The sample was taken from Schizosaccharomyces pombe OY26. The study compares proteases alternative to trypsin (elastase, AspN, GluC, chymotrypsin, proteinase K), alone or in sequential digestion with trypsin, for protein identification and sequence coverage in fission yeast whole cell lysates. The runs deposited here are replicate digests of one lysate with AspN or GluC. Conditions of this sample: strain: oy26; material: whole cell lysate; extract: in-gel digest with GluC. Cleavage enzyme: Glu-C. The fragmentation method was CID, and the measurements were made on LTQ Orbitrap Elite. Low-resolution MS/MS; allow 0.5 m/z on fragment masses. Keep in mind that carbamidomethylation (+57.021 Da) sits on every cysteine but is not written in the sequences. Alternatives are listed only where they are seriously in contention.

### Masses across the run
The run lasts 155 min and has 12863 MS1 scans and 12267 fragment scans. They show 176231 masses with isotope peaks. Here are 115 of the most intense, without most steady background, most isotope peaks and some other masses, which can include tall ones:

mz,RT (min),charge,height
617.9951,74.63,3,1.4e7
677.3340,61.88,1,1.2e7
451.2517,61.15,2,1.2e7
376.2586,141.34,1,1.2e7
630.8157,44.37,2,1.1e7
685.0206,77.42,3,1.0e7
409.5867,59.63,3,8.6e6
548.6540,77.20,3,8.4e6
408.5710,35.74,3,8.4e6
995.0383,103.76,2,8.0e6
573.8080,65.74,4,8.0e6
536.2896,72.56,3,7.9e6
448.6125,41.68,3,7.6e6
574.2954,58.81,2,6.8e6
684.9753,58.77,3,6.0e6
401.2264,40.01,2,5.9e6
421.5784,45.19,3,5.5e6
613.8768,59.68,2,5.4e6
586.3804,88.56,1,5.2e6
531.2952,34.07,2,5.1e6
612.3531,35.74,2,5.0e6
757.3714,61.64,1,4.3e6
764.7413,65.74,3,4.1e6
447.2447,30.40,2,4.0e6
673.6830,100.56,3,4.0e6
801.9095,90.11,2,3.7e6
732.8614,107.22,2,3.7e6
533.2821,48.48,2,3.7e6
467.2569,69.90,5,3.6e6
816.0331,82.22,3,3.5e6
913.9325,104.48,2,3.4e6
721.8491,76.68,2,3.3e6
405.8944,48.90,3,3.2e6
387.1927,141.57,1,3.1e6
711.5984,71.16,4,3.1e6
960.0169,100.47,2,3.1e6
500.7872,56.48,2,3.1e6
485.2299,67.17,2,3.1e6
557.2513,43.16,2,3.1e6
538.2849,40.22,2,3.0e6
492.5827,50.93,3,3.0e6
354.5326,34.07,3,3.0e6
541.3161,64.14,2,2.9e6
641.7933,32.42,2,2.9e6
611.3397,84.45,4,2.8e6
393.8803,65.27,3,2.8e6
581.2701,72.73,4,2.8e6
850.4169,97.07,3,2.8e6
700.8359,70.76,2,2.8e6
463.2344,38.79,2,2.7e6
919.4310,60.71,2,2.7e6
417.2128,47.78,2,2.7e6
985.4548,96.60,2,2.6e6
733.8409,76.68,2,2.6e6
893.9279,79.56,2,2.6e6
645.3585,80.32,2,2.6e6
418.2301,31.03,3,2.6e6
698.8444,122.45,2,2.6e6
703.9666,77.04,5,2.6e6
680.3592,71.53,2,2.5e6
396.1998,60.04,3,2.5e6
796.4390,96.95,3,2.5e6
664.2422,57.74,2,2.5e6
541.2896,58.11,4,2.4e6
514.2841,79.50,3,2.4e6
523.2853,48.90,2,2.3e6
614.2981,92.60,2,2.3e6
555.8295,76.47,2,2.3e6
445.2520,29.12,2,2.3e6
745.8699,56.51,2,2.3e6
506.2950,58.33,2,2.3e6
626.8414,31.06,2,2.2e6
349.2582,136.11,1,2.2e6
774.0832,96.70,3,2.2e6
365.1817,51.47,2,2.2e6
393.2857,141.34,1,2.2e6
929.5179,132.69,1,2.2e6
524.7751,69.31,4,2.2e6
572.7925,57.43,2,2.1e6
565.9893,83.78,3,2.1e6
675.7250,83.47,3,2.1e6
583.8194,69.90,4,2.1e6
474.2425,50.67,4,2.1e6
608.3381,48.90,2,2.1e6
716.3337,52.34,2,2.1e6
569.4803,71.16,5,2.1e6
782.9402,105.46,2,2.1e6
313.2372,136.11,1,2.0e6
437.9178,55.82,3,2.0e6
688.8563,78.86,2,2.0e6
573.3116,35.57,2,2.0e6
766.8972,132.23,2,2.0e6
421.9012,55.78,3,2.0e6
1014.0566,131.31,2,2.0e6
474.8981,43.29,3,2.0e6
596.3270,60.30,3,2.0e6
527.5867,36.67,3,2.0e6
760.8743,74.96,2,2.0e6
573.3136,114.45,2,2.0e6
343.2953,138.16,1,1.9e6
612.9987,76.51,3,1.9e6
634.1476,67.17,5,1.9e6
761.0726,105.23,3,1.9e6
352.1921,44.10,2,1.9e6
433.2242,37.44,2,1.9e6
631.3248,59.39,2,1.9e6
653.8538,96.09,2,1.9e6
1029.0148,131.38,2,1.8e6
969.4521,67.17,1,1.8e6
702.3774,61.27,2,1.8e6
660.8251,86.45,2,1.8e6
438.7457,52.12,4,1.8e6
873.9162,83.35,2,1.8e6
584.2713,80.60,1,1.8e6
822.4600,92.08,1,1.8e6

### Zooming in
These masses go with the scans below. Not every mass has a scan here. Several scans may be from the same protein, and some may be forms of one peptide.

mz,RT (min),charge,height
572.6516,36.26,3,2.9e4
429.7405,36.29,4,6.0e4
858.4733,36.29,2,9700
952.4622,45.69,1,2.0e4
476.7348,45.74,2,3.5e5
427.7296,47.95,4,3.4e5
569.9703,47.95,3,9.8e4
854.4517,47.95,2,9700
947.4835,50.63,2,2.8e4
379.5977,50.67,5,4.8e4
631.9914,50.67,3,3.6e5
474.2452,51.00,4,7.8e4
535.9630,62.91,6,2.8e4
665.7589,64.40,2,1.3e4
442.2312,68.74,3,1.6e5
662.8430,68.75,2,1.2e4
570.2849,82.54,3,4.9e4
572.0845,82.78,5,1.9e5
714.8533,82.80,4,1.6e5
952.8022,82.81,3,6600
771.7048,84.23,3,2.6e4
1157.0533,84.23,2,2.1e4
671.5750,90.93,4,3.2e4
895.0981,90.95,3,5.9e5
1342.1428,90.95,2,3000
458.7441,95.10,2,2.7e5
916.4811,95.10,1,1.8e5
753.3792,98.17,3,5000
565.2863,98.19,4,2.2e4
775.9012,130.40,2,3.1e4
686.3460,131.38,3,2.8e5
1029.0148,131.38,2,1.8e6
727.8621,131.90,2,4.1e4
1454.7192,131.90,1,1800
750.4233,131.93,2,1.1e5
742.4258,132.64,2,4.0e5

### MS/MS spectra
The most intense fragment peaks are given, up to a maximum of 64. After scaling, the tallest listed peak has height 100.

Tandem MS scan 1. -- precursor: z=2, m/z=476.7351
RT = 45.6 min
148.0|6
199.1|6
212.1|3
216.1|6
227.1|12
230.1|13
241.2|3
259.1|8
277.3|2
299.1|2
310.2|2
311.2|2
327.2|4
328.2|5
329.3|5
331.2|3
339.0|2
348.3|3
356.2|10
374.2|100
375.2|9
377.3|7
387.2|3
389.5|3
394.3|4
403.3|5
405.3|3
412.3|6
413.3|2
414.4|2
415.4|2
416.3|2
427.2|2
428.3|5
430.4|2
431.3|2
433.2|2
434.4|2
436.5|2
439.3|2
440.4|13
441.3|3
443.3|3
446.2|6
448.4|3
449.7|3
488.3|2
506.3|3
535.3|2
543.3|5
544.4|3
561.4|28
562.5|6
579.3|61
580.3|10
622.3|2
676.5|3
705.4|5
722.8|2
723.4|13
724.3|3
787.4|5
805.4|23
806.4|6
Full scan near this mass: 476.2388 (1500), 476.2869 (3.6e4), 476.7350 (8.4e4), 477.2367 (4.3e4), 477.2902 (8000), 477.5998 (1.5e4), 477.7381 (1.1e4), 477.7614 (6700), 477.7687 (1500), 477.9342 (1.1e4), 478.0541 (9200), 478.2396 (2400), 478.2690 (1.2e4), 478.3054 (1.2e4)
Peptide: TKTFTPEE
P(correct): 99%
Alternatives: nothing close
Fragment annotation: y1+ at 148.0 | b2-H2O+ at 212.1 | b2+ at 230.1 | y2-H2O+ at 259.1 | b3+ at 331.2 | y3-H2O+ at 356.2 | y3+ at 374.2 | y3+ 13C at 375.2 | b5-H2O+ at 561.4 | b5-H2O+ 13C at 562.5 | b5+ at 579.3 | b5+ 13C at 580.3 | b6+ at 676.5 | y6-H2O+ at 705.4 | y6+ at 723.4 | y6+ 13C at 724.3 | b7-H2O+ at 787.4 | b7+ at 805.4 | b7+ 13C at 806.4

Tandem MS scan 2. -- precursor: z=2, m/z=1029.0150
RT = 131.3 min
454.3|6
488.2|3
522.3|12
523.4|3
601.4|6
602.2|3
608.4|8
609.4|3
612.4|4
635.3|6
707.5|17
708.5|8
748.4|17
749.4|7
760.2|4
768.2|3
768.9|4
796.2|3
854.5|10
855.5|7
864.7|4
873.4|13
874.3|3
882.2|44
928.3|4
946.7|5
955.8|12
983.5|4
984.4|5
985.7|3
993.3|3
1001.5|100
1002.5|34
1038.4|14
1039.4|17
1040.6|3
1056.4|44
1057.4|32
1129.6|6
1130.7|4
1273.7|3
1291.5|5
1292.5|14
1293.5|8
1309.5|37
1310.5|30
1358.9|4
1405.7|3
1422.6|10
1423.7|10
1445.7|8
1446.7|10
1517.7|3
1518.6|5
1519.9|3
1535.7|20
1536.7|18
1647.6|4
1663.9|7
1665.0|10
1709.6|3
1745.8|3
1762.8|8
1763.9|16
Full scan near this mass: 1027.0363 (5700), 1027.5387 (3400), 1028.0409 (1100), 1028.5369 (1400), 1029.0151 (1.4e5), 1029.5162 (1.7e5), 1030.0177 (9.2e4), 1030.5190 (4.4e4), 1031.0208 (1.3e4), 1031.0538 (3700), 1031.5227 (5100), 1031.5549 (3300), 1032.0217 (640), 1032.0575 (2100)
Peptide: IFSTYSDNQPGVLIQVFE
P(correct): 99%
Alternatives: nothing close
Fragment annotation: y4+ at 522.3 | y4+ 13C at 523.4 | b5+ at 612.4 | y5+ at 635.3 | y6+ at 748.4 | y6+ 13C at 749.4 | b7-H2O+ at 796.2 | b8+ at 928.3 | y9-H2O+ at 983.5 | y9-NH3+ at 984.4 | y9+ at 1001.5 | y9+ 13C at 1002.5 | b9-H2O+ at 1038.4 | b9-NH3+ at 1039.4 | b9-NH3+ 13C at 1040.6 | b9+ at 1056.4 | b9+ 13C at 1057.4 | y10+ at 1129.6 | y10+ 13C at 1130.7 | b12-H2O+ at 1291.5 | b12-NH3+ at 1292.5 | b12-NH3+ 13C at 1293.5 | b12+ at 1309.5 | b12+ 13C at 1310.5 | b13-NH3+ at 1405.7 | b13+ at 1422.6 | b13+ 13C at 1423.7 | y13+ at 1445.7 | b14-H2O+ at 1517.7 | b14+ at 1535.7 | b14+ 13C at 1536.7 | b15+ at 1663.9 | b16-NH3+ at 1745.8 | b16+ at 1762.8

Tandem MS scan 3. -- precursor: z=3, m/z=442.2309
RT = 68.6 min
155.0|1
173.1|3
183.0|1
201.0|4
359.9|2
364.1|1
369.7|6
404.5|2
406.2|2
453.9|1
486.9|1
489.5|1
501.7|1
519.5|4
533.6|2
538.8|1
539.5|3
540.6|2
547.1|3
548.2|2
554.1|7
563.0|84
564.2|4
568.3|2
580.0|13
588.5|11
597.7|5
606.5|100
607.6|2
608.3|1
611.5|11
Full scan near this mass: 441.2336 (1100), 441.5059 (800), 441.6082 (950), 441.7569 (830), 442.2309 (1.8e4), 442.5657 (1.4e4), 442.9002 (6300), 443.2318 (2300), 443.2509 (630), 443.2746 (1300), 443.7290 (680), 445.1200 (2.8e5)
Peptide: ISSMVLMKMRE
P(correct): 99%
Alternatives: nothing close
Fragment annotation: a2+ at 173.1 | b2+ at 201.0 | y8++ at 519.5 | y9++ at 563.0 | y10++ at 606.5

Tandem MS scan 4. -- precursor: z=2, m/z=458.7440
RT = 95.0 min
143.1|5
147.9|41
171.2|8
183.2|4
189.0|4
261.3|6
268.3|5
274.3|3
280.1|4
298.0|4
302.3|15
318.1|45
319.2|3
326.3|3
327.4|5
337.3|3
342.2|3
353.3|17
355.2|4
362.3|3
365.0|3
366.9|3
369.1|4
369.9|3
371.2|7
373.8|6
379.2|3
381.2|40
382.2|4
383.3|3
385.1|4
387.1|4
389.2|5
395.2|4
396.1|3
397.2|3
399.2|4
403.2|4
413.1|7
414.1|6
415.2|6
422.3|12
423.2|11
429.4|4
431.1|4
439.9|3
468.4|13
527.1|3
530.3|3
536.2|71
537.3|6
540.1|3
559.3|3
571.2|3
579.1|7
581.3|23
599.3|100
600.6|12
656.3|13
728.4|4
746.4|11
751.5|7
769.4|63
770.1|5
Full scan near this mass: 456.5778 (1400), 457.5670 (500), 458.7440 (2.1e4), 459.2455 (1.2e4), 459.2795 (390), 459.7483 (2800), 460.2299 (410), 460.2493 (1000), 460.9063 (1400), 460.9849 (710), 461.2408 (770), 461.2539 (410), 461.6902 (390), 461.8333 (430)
Peptide: VAPLSMGIE
P(correct): 99%
Alternatives: nothing close
Fragment annotation: a2+ at 143.1 | y1+ at 147.9 | b2+ at 171.2 | b3+ at 268.3 | y3+ at 318.1 | a4+ at 353.3 | b4+ at 381.2 | b4+ 13C at 382.2 | y4-H2O+ at 431.1 | b5+ at 468.4 | y5+ at 536.2 | y5+ 13C at 537.3 | b6-H2O+ at 581.3 | b6+ at 599.3 | b7+ at 656.3 | y7-H2O+ at 728.4 | y7+ at 746.4 | b8+ at 769.4

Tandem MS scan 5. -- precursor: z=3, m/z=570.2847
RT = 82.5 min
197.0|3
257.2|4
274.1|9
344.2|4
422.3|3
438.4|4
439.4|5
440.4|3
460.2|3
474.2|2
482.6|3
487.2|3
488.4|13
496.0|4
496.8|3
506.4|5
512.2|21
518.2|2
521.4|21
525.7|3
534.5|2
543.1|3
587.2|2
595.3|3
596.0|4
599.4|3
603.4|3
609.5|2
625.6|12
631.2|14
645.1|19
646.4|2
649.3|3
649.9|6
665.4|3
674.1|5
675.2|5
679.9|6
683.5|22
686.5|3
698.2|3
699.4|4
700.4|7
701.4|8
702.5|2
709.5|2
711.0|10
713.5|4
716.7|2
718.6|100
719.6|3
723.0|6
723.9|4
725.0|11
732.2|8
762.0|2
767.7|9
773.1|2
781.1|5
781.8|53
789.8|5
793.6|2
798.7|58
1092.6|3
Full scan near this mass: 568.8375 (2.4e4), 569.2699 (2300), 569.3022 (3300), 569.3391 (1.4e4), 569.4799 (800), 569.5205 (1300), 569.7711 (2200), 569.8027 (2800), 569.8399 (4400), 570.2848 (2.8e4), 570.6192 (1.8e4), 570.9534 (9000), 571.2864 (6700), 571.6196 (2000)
Peptide: LCADLFRKTMEPVE
P(correct): 99%
Alternatives: nothing close
Fragment annotation: b2+ at 274.1 | y3+ at 344.2 | b4+ at 460.2 | b12+++ at 488.4 | b13+++ at 521.4 | y10++ at 625.6 | b11++ at 683.5 | y12++ at 718.6 | b12++ at 732.2 | b13++ at 781.8 | y13++ at 798.7

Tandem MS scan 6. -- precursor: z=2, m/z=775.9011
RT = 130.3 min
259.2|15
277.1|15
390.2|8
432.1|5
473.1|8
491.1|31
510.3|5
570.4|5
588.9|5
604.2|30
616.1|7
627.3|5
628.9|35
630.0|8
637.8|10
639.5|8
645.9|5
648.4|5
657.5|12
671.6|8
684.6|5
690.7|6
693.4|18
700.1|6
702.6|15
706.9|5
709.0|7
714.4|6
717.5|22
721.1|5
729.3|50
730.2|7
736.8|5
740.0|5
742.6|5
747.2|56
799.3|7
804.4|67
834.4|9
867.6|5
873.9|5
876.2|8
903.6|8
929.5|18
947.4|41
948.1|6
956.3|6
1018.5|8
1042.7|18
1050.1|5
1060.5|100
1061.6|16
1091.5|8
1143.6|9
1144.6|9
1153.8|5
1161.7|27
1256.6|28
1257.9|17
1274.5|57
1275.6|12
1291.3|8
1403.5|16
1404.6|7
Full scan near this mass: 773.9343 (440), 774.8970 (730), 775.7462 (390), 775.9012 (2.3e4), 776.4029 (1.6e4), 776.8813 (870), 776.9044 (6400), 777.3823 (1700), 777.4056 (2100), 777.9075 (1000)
Peptide: LGGGTFDVSLLTIEE
P(correct): 99%
Alternatives: nothing close
Fragment annotation: y2+ at 277.1 | y3+ at 390.2 | y4-H2O+ at 473.1 | y4+ at 491.1 | y5+ at 604.2 | b7+ at 648.4 | y6+ at 717.5 | b8-H2O+ at 729.3 | b8-H2O+ 13C at 730.2 | b8+ at 747.2 | y7+ at 804.4 | b9+ at 834.4 | y8+ at 903.6 | b10-H2O+ at 929.5 | b10+ at 947.4 | y9+ at 1018.5 | b11-H2O+ at 1042.7 | b11+ at 1060.5 | b11+ 13C at 1061.6 | b12-H2O+ at 1143.6 | b12+ at 1161.7 | b13-H2O+ at 1256.6 | b13+ at 1274.5 | b13+ 13C at 1275.6 | b14+ at 1403.5 | b14+ 13C at 1404.6

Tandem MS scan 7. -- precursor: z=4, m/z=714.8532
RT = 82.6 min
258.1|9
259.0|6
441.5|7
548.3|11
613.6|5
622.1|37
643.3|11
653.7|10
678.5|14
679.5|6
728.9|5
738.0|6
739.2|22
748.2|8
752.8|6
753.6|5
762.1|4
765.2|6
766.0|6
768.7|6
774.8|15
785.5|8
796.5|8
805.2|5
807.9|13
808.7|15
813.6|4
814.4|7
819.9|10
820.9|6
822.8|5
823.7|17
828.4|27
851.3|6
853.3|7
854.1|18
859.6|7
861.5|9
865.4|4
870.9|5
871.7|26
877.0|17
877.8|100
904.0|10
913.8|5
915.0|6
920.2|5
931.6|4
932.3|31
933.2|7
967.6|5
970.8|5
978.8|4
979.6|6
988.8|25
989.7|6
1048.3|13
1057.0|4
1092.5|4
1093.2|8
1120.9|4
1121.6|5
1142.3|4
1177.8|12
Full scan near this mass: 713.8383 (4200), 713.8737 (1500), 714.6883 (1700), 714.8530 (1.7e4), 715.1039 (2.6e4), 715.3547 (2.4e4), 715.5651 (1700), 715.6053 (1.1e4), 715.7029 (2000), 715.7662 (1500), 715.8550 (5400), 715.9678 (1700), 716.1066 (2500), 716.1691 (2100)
Peptide: VKATAGDTHLGGEDFDSRLVNHFIQE
P(correct): 99%
Alternatives: nothing close
Fragment annotation: y2-H2O+ at 258.1 | b7+ at 643.3 | b22+++ at 774.8 | y21+++ at 796.5 | b16++ at 807.9 | y22+++ at 819.9 | b23+++ at 823.7 | b24+++ at 861.5 | y16++ at 932.3 | y17++ at 988.8 | y18++ at 1057.0 | b21++ at 1092.5

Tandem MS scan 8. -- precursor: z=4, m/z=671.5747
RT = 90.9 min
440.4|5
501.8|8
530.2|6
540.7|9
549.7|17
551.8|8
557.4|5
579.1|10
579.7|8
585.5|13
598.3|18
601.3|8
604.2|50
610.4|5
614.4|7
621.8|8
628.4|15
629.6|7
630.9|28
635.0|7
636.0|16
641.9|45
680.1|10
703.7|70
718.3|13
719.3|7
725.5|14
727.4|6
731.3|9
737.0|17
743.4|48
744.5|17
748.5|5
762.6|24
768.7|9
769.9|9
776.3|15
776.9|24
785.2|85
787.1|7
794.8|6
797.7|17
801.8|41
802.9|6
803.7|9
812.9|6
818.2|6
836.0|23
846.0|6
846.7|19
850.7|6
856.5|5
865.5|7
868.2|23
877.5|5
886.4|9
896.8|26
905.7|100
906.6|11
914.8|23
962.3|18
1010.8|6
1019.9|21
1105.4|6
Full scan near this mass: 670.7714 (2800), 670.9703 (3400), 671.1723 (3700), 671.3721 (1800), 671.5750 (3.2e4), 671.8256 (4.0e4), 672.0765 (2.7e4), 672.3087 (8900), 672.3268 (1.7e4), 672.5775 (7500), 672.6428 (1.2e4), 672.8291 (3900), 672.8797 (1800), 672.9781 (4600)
Peptide: (ac)-SKSIGIDLGTTYSCVGHFSNNRVE
P(correct): 99%
Alternatives: nothing close
Fragment annotation: y8++ at 501.8 | y9++ at 530.2 | y5-NH3+ at 614.4 | b6+ at 628.4 | b6+ 13C at 629.6 | y12++ at 703.7 | y6+ at 718.3 | y6+ 13C at 719.3 | b7+ at 743.4 | b7+ 13C at 744.5 | y13++ at 785.2 | b15++ at 812.9 | b8+ at 856.5 | y7+ at 865.5 | y16++ at 914.8

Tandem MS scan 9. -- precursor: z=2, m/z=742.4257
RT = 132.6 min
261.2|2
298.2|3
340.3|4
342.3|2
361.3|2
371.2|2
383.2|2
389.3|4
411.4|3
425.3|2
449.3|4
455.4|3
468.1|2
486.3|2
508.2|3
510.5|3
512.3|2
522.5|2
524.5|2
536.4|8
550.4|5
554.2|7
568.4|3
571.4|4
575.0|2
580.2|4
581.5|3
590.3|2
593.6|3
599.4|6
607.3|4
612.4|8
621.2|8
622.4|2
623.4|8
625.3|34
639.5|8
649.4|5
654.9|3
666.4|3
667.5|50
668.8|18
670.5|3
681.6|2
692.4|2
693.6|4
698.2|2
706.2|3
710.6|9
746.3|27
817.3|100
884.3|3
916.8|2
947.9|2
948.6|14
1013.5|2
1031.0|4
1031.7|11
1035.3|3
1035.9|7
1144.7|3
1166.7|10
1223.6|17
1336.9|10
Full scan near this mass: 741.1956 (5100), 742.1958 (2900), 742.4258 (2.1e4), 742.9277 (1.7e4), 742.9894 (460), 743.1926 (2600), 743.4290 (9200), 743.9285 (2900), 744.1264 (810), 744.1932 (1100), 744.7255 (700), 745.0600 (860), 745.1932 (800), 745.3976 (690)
Relative to scan 4, this peptide measures about 567.36 Da heavier. Shared peaks include that scan's y5+ and y7+. Shifted by that mass: scan 4's b4+ to 948.6 (b9+ here), b6+ to 1166.7 (b11+ here), b7+ to 1223.6 (b12+ here), b8+ to 1336.9 (b13+ here).
Peptide: LLLLDVAPLSMGIE
P(correct): 99%
Alternatives: nothing close
Fragment annotation: y2+ at 261.2 | b3+ at 340.3 | y4+ at 449.3 | y5+ at 536.4 | b5-H2O+ at 550.4 | b5+ at 568.4 | a6+ at 639.5 | b6+ at 667.5 | a7+ at 710.6 | y7+ at 746.3 | y8+ at 817.3 | b9+ at 948.6 | y10-H2O+ at 1013.5 | y10+ at 1031.7 | y11+ at 1144.7 | b11+ at 1166.7 | b12+ at 1223.6 | b13+ at 1336.9

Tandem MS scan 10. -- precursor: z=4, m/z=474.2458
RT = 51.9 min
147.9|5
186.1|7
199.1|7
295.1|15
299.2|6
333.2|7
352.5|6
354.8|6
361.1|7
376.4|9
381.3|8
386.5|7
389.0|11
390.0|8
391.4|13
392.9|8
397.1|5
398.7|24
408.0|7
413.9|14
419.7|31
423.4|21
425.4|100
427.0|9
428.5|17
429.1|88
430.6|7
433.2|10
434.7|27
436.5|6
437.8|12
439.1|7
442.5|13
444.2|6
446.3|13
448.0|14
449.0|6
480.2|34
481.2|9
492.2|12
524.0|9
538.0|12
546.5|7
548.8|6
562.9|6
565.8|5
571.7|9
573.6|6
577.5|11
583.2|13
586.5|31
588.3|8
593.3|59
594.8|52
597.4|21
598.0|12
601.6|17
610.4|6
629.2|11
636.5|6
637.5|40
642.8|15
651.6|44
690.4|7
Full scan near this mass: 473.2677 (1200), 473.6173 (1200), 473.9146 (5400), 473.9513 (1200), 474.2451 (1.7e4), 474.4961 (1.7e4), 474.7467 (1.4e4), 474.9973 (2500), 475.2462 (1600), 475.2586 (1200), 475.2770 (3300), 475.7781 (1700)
Peptide: GERARTKDCNLLGKFE
P(correct): 99%
Alternatives: nothing close
Fragment annotation: y2+ at 295.1 | y3+ at 423.4 | y11+++ at 442.5 | y4+ at 480.2 | y4+ 13C at 481.2 | b9++ at 538.0 | y5+ at 593.3 | b10++ at 594.8 | b11++ at 651.6

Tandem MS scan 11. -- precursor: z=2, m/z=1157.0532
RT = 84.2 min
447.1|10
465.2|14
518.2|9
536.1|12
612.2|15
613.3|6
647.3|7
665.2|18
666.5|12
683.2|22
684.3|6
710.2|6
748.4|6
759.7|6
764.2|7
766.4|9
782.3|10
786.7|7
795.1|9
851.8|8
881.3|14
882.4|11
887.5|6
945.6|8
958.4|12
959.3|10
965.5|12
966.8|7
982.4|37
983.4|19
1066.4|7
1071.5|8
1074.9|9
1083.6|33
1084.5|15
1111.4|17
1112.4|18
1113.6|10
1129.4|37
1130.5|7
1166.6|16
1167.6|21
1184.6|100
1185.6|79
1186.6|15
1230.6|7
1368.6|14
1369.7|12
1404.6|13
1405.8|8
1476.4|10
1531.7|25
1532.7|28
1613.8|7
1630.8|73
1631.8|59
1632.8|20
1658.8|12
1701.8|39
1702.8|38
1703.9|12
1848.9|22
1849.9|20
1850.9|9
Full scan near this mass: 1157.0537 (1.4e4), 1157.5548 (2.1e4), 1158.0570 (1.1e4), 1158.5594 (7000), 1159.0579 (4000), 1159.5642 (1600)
Peptide: IIANDQGNRTTPSYVAFTDTE
P(correct): 90%
Alternatives: nothing close
Fragment annotation: y4-H2O+ at 447.1 | y4+ at 465.2 | y5+ at 612.2 | y5+ 13C at 613.3 | y6-H2O+ at 665.2 | y6+ at 683.2 | y7-H2O+ at 764.2 | b14++ at 766.4 | y7+ at 782.3 | y8+ at 945.6 | b9-NH3+ at 965.5 | b9+ at 982.4 | b9+ 13C at 983.4 | b10-NH3+ at 1066.4 | b10+ at 1083.6 | b10+ 13C at 1084.5 | y10-H2O+ at 1111.4 | y10+ at 1129.4 | y10+ 13C at 1130.5 | b11-H2O+ at 1166.6 | b11-NH3+ at 1167.6 | b11+ at 1184.6 | b11+ 13C at 1185.6 | y11+ at 1230.6 | b13+ at 1368.6 | b13+ 13C at 1369.7 | b14+ at 1531.7 | b14+ 13C at 1532.7 | b15-NH3+ at 1613.8 | b15+ at 1630.8 | b15+ 13C at 1631.8 | y15+ at 1658.8 | b16+ at 1701.8 | b16+ 13C at 1702.8 | b17+ at 1848.9 | b17+ 13C at 1849.9

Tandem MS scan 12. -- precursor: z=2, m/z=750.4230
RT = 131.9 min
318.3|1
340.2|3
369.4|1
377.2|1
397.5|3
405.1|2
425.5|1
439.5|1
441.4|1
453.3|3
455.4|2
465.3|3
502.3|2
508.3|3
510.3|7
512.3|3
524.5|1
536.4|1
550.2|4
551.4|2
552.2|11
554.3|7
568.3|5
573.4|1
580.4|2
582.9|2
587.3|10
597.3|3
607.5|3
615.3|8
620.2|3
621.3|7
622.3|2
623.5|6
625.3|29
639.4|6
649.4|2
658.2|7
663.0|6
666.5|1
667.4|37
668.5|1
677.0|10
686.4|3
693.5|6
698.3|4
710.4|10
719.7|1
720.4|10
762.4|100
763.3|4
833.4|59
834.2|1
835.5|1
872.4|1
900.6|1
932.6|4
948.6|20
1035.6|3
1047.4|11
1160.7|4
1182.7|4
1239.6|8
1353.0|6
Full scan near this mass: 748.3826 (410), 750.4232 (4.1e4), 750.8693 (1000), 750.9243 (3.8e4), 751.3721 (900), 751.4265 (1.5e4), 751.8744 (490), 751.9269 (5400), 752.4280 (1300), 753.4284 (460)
Against scan 9, this peptide measures about 15.99 Da heavier. The peaks in common include scan 9's b3+, b5+, b6+ and b9+. Moved by the same mass: scan 9's b11+ to 1182.7, b12+ to 1239.6, y5+ to 552.2, y7+ to 762.4, y8+ to 833.4.
Peptide: LLLLDVAPLSM(ox)GIE
P(correct): 99%
Alternatives: nothing close
Fragment annotation: b3+ at 340.2 | b4+ at 453.3 | b5-H2O+ at 550.2 | b5-H2O+ 13C at 551.4 | y5+ at 552.2 | b5+ at 568.3 | a6+ at 639.4 | b6-H2O+ at 649.4 | b6+ at 667.4 | b6+ 13C at 668.5 | a7+ at 710.4 | b7-H2O+ at 720.4 | y7+ at 762.4 | y7+ 13C at 763.3 | y8+ at 833.4 | y8+ 13C at 834.2 | b8+ at 835.5 | y9+ at 932.6 | b9+ at 948.6 | b10+ at 1035.6 | y10+ at 1047.4 | b11+ at 1182.7 | b12+ at 1239.6

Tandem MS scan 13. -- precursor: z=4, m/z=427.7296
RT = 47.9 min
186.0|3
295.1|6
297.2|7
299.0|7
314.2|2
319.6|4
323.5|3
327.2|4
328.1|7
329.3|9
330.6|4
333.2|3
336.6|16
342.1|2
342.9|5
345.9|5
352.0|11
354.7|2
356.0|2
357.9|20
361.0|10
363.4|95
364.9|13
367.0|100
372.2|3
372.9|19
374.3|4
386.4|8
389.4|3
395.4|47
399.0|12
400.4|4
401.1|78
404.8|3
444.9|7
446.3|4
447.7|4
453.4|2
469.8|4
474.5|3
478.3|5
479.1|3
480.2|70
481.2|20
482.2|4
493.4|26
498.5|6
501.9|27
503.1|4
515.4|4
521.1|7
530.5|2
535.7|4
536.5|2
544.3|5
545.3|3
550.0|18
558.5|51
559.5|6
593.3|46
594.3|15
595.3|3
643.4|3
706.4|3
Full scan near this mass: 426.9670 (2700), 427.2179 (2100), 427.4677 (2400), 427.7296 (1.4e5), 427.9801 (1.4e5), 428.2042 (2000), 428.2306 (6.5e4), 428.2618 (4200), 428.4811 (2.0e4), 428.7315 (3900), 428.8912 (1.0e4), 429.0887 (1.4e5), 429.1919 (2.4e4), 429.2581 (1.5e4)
Against scan 10, this peptide measures about 186.06 Da lighter. Recurring here: scan 10's y2+, y4+ and y5+. Shifted by that mass, divided by the ion's charge: that scan's b10++ to 501.9 (b8++ here), b11++ to 558.5 (b9++ here).
Peptide: RARTKDCNLLGKFE
P(correct): 99%
Alternatives: nothing close
Fragment annotation: y2+ at 295.1 | b6++ at 364.9 | b9+++ at 372.9 | y4+ at 480.2 | y4+ 13C at 481.2 | b8++ at 501.9 | b9++ at 558.5 | y5+ at 593.3 | y5+ 13C at 594.3 | y6+ at 706.4

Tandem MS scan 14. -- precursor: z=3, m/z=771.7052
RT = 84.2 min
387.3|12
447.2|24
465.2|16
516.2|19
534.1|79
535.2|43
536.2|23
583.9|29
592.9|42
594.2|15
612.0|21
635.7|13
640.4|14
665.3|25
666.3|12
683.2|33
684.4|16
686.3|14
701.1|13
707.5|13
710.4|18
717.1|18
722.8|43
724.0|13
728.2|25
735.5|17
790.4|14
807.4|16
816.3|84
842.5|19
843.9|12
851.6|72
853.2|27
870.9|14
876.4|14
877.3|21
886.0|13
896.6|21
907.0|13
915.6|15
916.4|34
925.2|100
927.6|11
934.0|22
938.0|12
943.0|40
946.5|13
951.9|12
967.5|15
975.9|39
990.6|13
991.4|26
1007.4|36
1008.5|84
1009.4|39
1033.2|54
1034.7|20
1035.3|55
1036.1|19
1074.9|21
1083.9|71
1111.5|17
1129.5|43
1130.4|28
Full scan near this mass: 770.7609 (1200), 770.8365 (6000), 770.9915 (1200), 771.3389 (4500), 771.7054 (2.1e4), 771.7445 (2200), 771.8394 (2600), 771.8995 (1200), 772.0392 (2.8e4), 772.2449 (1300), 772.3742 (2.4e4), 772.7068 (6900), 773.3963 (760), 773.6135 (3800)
Same neutral mass as scan 11, at another charge and at about the same time. Shared peaks include that scan's y4+, y6+ and y10+.
Peptide: IIANDQGNRTTPSYVAFTDTE
P(correct): 90%
Alternatives: nothing close
Fragment annotation: y4-H2O+ at 447.2 | y4+ at 465.2 | b11++ at 592.9 | y5-H2O+ at 594.2 | y6-H2O+ at 665.3 | y6-H2O+ 13C at 666.3 | y6+ at 683.2 | b15++ at 816.3 | b16++ at 851.6 | b17++ at 925.2 | b18++ at 975.9 | y18++ at 1008.5 | b19++ at 1033.2 | b20++ at 1083.9 | y10+ at 1129.5 | y10+ 13C at 1130.4

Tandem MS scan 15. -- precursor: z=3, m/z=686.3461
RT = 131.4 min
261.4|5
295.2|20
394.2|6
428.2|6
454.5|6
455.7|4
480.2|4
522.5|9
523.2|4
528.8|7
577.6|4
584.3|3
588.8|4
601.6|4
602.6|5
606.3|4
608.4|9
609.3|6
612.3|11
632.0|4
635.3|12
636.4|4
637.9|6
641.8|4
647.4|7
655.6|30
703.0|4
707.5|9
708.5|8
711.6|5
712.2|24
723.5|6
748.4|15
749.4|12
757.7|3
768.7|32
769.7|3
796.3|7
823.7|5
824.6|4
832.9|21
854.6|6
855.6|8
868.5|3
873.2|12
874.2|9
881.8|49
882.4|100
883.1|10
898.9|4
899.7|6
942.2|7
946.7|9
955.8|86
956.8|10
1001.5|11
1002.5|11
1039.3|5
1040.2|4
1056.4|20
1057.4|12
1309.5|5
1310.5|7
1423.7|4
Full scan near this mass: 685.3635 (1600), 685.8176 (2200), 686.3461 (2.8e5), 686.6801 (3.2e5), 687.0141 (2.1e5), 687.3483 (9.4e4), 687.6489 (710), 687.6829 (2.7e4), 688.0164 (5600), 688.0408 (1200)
The same neutral mass as scan 2, at another charge and at about the same time. The peaks in common include scan 2's b5+, b9+, b12+, y5+, y6+ and y9+.
Peptide: IFSTYSDNQPGVLIQVFE
P(correct): 90%
Alternatives: nothing close
Fragment annotation: y2+ at 295.2 | y3+ at 394.2 | b9++ at 528.8 | a5+ at 584.3 | b5+ at 612.3 | y5+ at 635.3 | y5+ 13C at 636.4 | b12++ at 655.6 | b13-H2O++ at 703.0 | b13++ at 712.2 | y6+ at 748.4 | b14++ at 768.7 | b15++ at 832.9 | b16-H2O++ at 873.2 | b16++ at 882.4 | b17-H2O++ at 946.7 | b17++ at 955.8 | y9+ at 1001.5 | b9+ at 1056.4 | b9+ 13C at 1057.4 | b12+ at 1309.5

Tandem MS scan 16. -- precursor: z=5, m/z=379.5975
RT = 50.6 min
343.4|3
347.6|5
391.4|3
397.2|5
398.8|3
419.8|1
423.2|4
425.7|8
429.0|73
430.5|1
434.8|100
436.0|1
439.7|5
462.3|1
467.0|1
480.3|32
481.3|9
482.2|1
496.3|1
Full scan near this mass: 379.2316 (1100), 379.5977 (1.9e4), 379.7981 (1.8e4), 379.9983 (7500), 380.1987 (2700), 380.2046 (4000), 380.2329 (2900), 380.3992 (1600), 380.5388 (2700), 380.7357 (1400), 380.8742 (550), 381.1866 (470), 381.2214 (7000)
Peptide: GERARTKDCNLLGKFE
P(correct): 90%
Alternatives: nothing close
Fragment annotation: b3+ at 343.4 | y3+ at 423.2 | b11+++ at 434.8 | y4+ at 480.3 | y4+ 13C at 481.3

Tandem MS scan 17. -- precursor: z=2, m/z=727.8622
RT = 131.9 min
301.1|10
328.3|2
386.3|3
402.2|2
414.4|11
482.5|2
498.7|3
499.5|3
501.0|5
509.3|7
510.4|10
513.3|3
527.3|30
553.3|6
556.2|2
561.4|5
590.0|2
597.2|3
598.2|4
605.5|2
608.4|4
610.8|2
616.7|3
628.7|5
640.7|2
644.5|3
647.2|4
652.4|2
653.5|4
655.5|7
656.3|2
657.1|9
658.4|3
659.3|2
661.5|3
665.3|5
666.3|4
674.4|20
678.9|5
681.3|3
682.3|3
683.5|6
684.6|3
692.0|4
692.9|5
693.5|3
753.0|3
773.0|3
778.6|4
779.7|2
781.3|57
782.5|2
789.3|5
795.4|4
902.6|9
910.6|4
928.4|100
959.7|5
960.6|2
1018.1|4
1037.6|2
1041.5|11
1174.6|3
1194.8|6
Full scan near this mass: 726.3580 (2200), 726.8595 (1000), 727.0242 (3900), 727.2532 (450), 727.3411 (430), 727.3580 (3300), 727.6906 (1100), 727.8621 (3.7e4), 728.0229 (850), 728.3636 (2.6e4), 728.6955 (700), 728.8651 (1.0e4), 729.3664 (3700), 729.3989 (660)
Peptide: SNVLIFDLGGGTFD
P(correct): 99%
Alternatives: nothing close
Fragment annotation: b3+ at 301.1 | b4+ at 414.4 | b5-H2O+ at 509.3 | b5-NH3+ at 510.4 | b5+ at 527.3 | y6+ at 553.3 | b6-H2O+ at 656.3 | b6-NH3+ at 657.1 | b6+ at 674.4 | y8+ at 781.3 | b7+ at 789.3 | b8+ at 902.6 | y9+ at 928.4 | y10+ at 1041.5 | b12+ at 1174.6

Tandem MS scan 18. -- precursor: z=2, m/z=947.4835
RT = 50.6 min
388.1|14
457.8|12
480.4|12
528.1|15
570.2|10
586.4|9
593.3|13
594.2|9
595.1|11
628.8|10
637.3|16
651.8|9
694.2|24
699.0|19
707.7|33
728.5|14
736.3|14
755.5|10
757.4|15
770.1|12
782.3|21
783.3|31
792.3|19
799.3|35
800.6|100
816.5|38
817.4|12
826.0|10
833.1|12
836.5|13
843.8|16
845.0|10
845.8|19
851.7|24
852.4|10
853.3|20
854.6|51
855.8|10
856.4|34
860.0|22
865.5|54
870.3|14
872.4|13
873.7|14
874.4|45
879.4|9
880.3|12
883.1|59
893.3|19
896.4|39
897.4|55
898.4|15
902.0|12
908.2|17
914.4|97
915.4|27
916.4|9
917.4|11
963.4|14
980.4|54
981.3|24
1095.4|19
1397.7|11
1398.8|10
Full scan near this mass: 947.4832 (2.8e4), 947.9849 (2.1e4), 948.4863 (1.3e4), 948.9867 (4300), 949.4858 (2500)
Peptide: GERARTKDCNLLGKFE
P(correct): 99%
Alternatives: nothing close
Fragment annotation: y4+ at 480.4 | b5+ at 570.2 | y5+ at 593.3 | b12++ at 707.7 | b7-NH3+ at 782.3 | b7+ at 799.3 | b14++ at 800.6 | y14++ at 854.6 | b8-H2O+ at 896.4 | b8-NH3+ at 897.4 | b8-NH3+ 13C at 898.4 | b8+ at 914.4 | b8+ 13C at 915.4 | y8-NH3+ at 963.4 | y8+ at 980.4 | y8+ 13C at 981.3 | y9+ at 1095.4 | b12-NH3+ at 1397.7 | b12-NH3+ 13C at 1398.8

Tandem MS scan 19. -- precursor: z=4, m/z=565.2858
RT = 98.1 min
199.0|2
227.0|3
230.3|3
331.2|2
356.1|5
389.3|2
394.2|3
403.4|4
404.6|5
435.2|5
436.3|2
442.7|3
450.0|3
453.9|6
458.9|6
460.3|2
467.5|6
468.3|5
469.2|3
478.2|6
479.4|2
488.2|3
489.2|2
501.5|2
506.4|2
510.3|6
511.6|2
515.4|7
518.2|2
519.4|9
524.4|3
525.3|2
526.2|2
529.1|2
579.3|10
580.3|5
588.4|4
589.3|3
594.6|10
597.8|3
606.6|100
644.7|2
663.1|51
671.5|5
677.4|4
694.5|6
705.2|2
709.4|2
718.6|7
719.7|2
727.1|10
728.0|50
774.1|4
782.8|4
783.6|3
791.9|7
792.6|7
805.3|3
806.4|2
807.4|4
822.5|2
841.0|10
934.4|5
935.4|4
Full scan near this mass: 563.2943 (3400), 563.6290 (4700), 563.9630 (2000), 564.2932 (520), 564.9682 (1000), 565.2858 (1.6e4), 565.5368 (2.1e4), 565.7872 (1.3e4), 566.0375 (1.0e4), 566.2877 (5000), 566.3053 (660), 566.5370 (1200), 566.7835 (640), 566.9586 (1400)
Against scan 1, this peptide measures about 1305.66 Da heavier. The peaks in common include scan 1's b2+, b3+, b5+ and b7+.
Peptide: TKTFTPEEISSMVLMKMRE
P(correct): 99%
Alternatives: nothing close
Fragment annotation: b2+ at 230.3 | b3+ at 331.2 | y3+ at 435.2 | y3+ 13C at 436.3 | b4+ at 478.2 | b4+ 13C at 479.4 | y8++ at 519.4 | b5+ at 579.3 | b5+ 13C at 580.3 | y15+++ at 594.6 | y10++ at 606.6 | y11++ at 663.1 | y5+ at 694.5 | b7+ at 805.3 | b7+ 13C at 806.4 | y6+ at 807.4 | b8+ at 934.4 | b8+ 13C at 935.4

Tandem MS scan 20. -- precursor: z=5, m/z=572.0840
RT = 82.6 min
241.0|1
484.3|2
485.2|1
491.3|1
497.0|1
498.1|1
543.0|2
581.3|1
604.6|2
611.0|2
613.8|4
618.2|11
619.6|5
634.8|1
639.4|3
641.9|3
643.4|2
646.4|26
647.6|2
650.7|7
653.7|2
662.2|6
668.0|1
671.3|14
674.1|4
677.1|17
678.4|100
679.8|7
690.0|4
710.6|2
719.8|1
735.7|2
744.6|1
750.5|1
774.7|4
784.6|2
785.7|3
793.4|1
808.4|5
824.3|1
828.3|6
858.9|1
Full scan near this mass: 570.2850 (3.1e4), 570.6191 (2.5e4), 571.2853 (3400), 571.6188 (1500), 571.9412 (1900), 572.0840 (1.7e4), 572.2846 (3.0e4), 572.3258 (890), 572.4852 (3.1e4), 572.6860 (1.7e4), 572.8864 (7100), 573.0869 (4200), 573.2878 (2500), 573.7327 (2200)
Peptide: VKATAGDTHLGGEDFDSRLVNHFIQE
P(correct): 90%
Alternatives: nothing close
Fragment annotation: b13++ at 619.6 | b14++ at 677.1

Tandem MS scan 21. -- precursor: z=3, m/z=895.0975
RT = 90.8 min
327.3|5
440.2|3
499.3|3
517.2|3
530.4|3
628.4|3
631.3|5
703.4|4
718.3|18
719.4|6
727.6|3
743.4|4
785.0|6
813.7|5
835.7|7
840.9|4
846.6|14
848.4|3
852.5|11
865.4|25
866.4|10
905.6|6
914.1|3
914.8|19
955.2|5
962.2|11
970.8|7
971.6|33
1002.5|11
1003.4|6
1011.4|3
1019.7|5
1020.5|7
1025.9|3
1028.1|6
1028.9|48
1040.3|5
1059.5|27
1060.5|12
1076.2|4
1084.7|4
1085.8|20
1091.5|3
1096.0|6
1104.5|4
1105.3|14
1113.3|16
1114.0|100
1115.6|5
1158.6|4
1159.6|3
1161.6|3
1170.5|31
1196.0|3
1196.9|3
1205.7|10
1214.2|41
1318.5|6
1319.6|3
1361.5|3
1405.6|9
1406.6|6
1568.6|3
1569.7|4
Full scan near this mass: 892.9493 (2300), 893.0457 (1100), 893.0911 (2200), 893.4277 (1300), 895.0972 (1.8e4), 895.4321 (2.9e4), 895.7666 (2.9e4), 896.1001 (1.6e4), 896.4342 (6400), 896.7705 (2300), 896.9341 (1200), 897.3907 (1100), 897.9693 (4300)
Same neutral mass as scan 8, in a different charge state and at about the same time. The peaks in common include that scan's b6+, b7+, y6+, y7+, y9++, y12++, y13++ and y16++.
Peptide: (ac)-SKSIGIDLGTTYSCVGHFSNNRVE
P(correct): 99%
Alternatives: nothing close
Fragment annotation: b4-H2O+ at 440.2 | y4-H2O+ at 499.3 | y4+ at 517.2 | y9++ at 530.4 | b6+ at 628.4 | y5+ at 631.3 | y12++ at 703.4 | y6+ at 718.3 | y6+ 13C at 719.4 | b7+ at 743.4 | y13++ at 785.0 | y7-NH3+ at 848.4 | y23+++ at 852.5 | y7+ at 865.4 | y7+ 13C at 866.4 | y16++ at 914.8 | y17-H2O++ at 962.2 | y8+ at 1002.5 | y8+ 13C at 1003.4 | y18++ at 1028.9 | y9+ at 1059.5 | y9+ 13C at 1060.5 | y20-H2O++ at 1104.5 | y20++ at 1113.3 | b11+ at 1115.6 | y10+ at 1158.6 | y10+ 13C at 1159.6 | y21++ at 1170.5 | y11+ at 1318.5 | y11+ 13C at 1319.6 | y12+ at 1405.6 | y12+ 13C at 1406.6 | y13+ at 1568.6

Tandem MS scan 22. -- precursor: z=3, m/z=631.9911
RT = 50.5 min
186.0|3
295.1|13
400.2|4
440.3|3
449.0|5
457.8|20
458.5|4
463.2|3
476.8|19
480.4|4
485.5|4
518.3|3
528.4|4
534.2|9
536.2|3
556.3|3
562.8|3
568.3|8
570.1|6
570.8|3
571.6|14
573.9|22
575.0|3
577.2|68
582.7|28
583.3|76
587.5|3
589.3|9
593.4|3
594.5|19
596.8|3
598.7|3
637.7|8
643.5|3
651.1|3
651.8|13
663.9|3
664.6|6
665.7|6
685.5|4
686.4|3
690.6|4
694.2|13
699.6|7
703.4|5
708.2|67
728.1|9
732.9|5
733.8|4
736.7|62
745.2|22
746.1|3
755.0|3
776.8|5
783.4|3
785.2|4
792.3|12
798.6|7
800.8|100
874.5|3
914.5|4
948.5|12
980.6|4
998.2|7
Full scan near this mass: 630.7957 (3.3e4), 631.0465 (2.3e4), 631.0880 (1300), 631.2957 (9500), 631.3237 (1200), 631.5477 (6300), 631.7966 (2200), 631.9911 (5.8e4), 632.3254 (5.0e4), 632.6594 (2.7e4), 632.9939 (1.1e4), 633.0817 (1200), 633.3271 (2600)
Same neutral mass as scan 18, in a different charge state and at about the same time. Recurring here: scan 18's b8+, b12++, b14++, y5+ and y8+.
Peptide: GERARTKDCNLLGKFE
P(correct): 99%
Alternatives: nothing close
Fragment annotation: y2+ at 295.1 | b8++ at 457.8 | y4-NH3+ at 463.2 | b14+++ at 534.2 | b15+++ at 583.3 | y5+ at 593.4 | b11++ at 651.8 | b12++ at 708.2 | b13++ at 736.7 | b14++ at 800.8 | b8+ at 914.5 | y8+ at 980.6

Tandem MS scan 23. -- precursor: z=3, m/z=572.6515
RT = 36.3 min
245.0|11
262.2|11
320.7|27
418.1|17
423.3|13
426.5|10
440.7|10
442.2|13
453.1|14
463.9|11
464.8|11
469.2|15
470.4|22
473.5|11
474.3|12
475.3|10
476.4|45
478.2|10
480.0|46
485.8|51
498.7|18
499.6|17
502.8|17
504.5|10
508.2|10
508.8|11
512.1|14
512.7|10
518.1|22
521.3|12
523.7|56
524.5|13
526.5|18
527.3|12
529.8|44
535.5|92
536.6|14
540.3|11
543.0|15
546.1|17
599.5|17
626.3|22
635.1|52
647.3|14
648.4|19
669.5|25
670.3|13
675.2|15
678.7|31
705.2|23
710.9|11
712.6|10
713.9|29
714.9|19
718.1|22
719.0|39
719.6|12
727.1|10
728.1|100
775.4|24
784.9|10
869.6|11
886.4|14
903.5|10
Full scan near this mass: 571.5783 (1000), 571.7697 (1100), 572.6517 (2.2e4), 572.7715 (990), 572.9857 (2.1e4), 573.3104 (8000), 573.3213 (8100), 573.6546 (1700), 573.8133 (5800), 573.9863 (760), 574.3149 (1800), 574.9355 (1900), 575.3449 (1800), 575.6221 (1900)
Peptide: RVLRDSKVDKASVNE
P(correct): 98%
Alternatives: nothing close
Fragment annotation: y2+ at 262.2 | b5++ at 320.7 | b13+++ at 485.8 | b14+++ at 523.7 | b9++ at 535.5 | b10++ at 599.5 | b11++ at 635.1 | y6+ at 647.3 | b12++ at 678.7 | b13-H2O++ at 719.0 | b13++ at 728.1 | b14++ at 784.9

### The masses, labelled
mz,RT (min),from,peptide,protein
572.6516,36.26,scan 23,RVLRDSKVDKASVNE,ssa2
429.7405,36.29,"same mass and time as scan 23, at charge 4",RVLRDSKVDKASVNE,ssa2
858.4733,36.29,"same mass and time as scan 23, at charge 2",RVLRDSKVDKASVNE,ssa2
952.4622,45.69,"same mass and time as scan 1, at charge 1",TKTFTPEE,ssa2 (or a close relative)
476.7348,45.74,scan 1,TKTFTPEE,ssa2 (or a close relative)
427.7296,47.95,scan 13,RARTKDCNLLGKFE,ssa2 (or a close relative)
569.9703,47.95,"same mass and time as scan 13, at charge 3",RARTKDCNLLGKFE,ssa2 (or a close relative)
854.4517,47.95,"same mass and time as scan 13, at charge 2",RARTKDCNLLGKFE,ssa2 (or a close relative)
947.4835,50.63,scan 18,GERARTKDCNLLGKFE,ssa2 (or a close relative)
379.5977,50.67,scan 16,GERARTKDCNLLGKFE,ssa2 (or a close relative)
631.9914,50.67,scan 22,GERARTKDCNLLGKFE,ssa2 (or a close relative)
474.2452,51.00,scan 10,GERARTKDCNLLGKFE,ssa2 (or a close relative)
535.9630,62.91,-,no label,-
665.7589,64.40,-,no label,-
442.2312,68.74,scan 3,ISSMVLMKMRE,ssa2
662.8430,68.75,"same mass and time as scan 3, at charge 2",ISSMVLMKMRE,ssa2
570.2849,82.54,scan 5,LCADLFRKTMEPVE,ssa2
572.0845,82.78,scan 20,VKATAGDTHLGGEDFDSRLVNHFIQE,ssa2
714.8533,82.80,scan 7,VKATAGDTHLGGEDFDSRLVNHFIQE,ssa2
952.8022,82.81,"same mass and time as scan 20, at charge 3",VKATAGDTHLGGEDFDSRLVNHFIQE,ssa2
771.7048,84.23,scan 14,IIANDQGNRTTPSYVAFTDTE,ssa2 (or a close relative)
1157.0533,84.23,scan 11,IIANDQGNRTTPSYVAFTDTE,ssa2 (or a close relative)
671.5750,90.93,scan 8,(ac)-SKSIGIDLGTTYSCVGHFSNNRVE,ssa2 (or a close relative)
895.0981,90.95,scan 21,(ac)-SKSIGIDLGTTYSCVGHFSNNRVE,ssa2 (or a close relative)
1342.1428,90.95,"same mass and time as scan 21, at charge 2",(ac)-SKSIGIDLGTTYSCVGHFSNNRVE,ssa2 (or a close relative)
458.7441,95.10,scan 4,VAPLSMGIE,ssa2
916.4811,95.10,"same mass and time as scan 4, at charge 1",VAPLSMGIE,ssa2
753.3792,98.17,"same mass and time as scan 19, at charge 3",TKTFTPEEISSMVLMKMRE,ssa2
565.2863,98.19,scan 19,TKTFTPEEISSMVLMKMRE,ssa2
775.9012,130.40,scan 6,LGGGTFDVSLLTIEE,ssa2 (or a close relative)
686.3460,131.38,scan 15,IFSTYSDNQPGVLIQVFE,ssa2
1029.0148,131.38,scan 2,IFSTYSDNQPGVLIQVFE,ssa2
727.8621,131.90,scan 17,SNVLIFDLGGGTFD,ssa2
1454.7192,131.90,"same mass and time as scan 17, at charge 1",SNVLIFDLGGGTFD,ssa2
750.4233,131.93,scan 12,LLLLDVAPLSM(ox)GIE,ssa2
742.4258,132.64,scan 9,LLLLDVAPLSMGIE,ssa2

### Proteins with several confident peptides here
- Scans 1, 2, 3, 4, 5, 6, 7, 8, 9, 10, 11, 12, 13, 14, 15, 16, 17, 18, 19, 20, 21, 22 and 23: 15 peptides of Probable heat shock protein ssa2 (ssa2, O59855). These scans cover residues 2-46, 109-127, 191-212, 217-242, 303-331, 389-402 and 425-458 of its 647 residues. 6 of the peptides could also come from a close relative.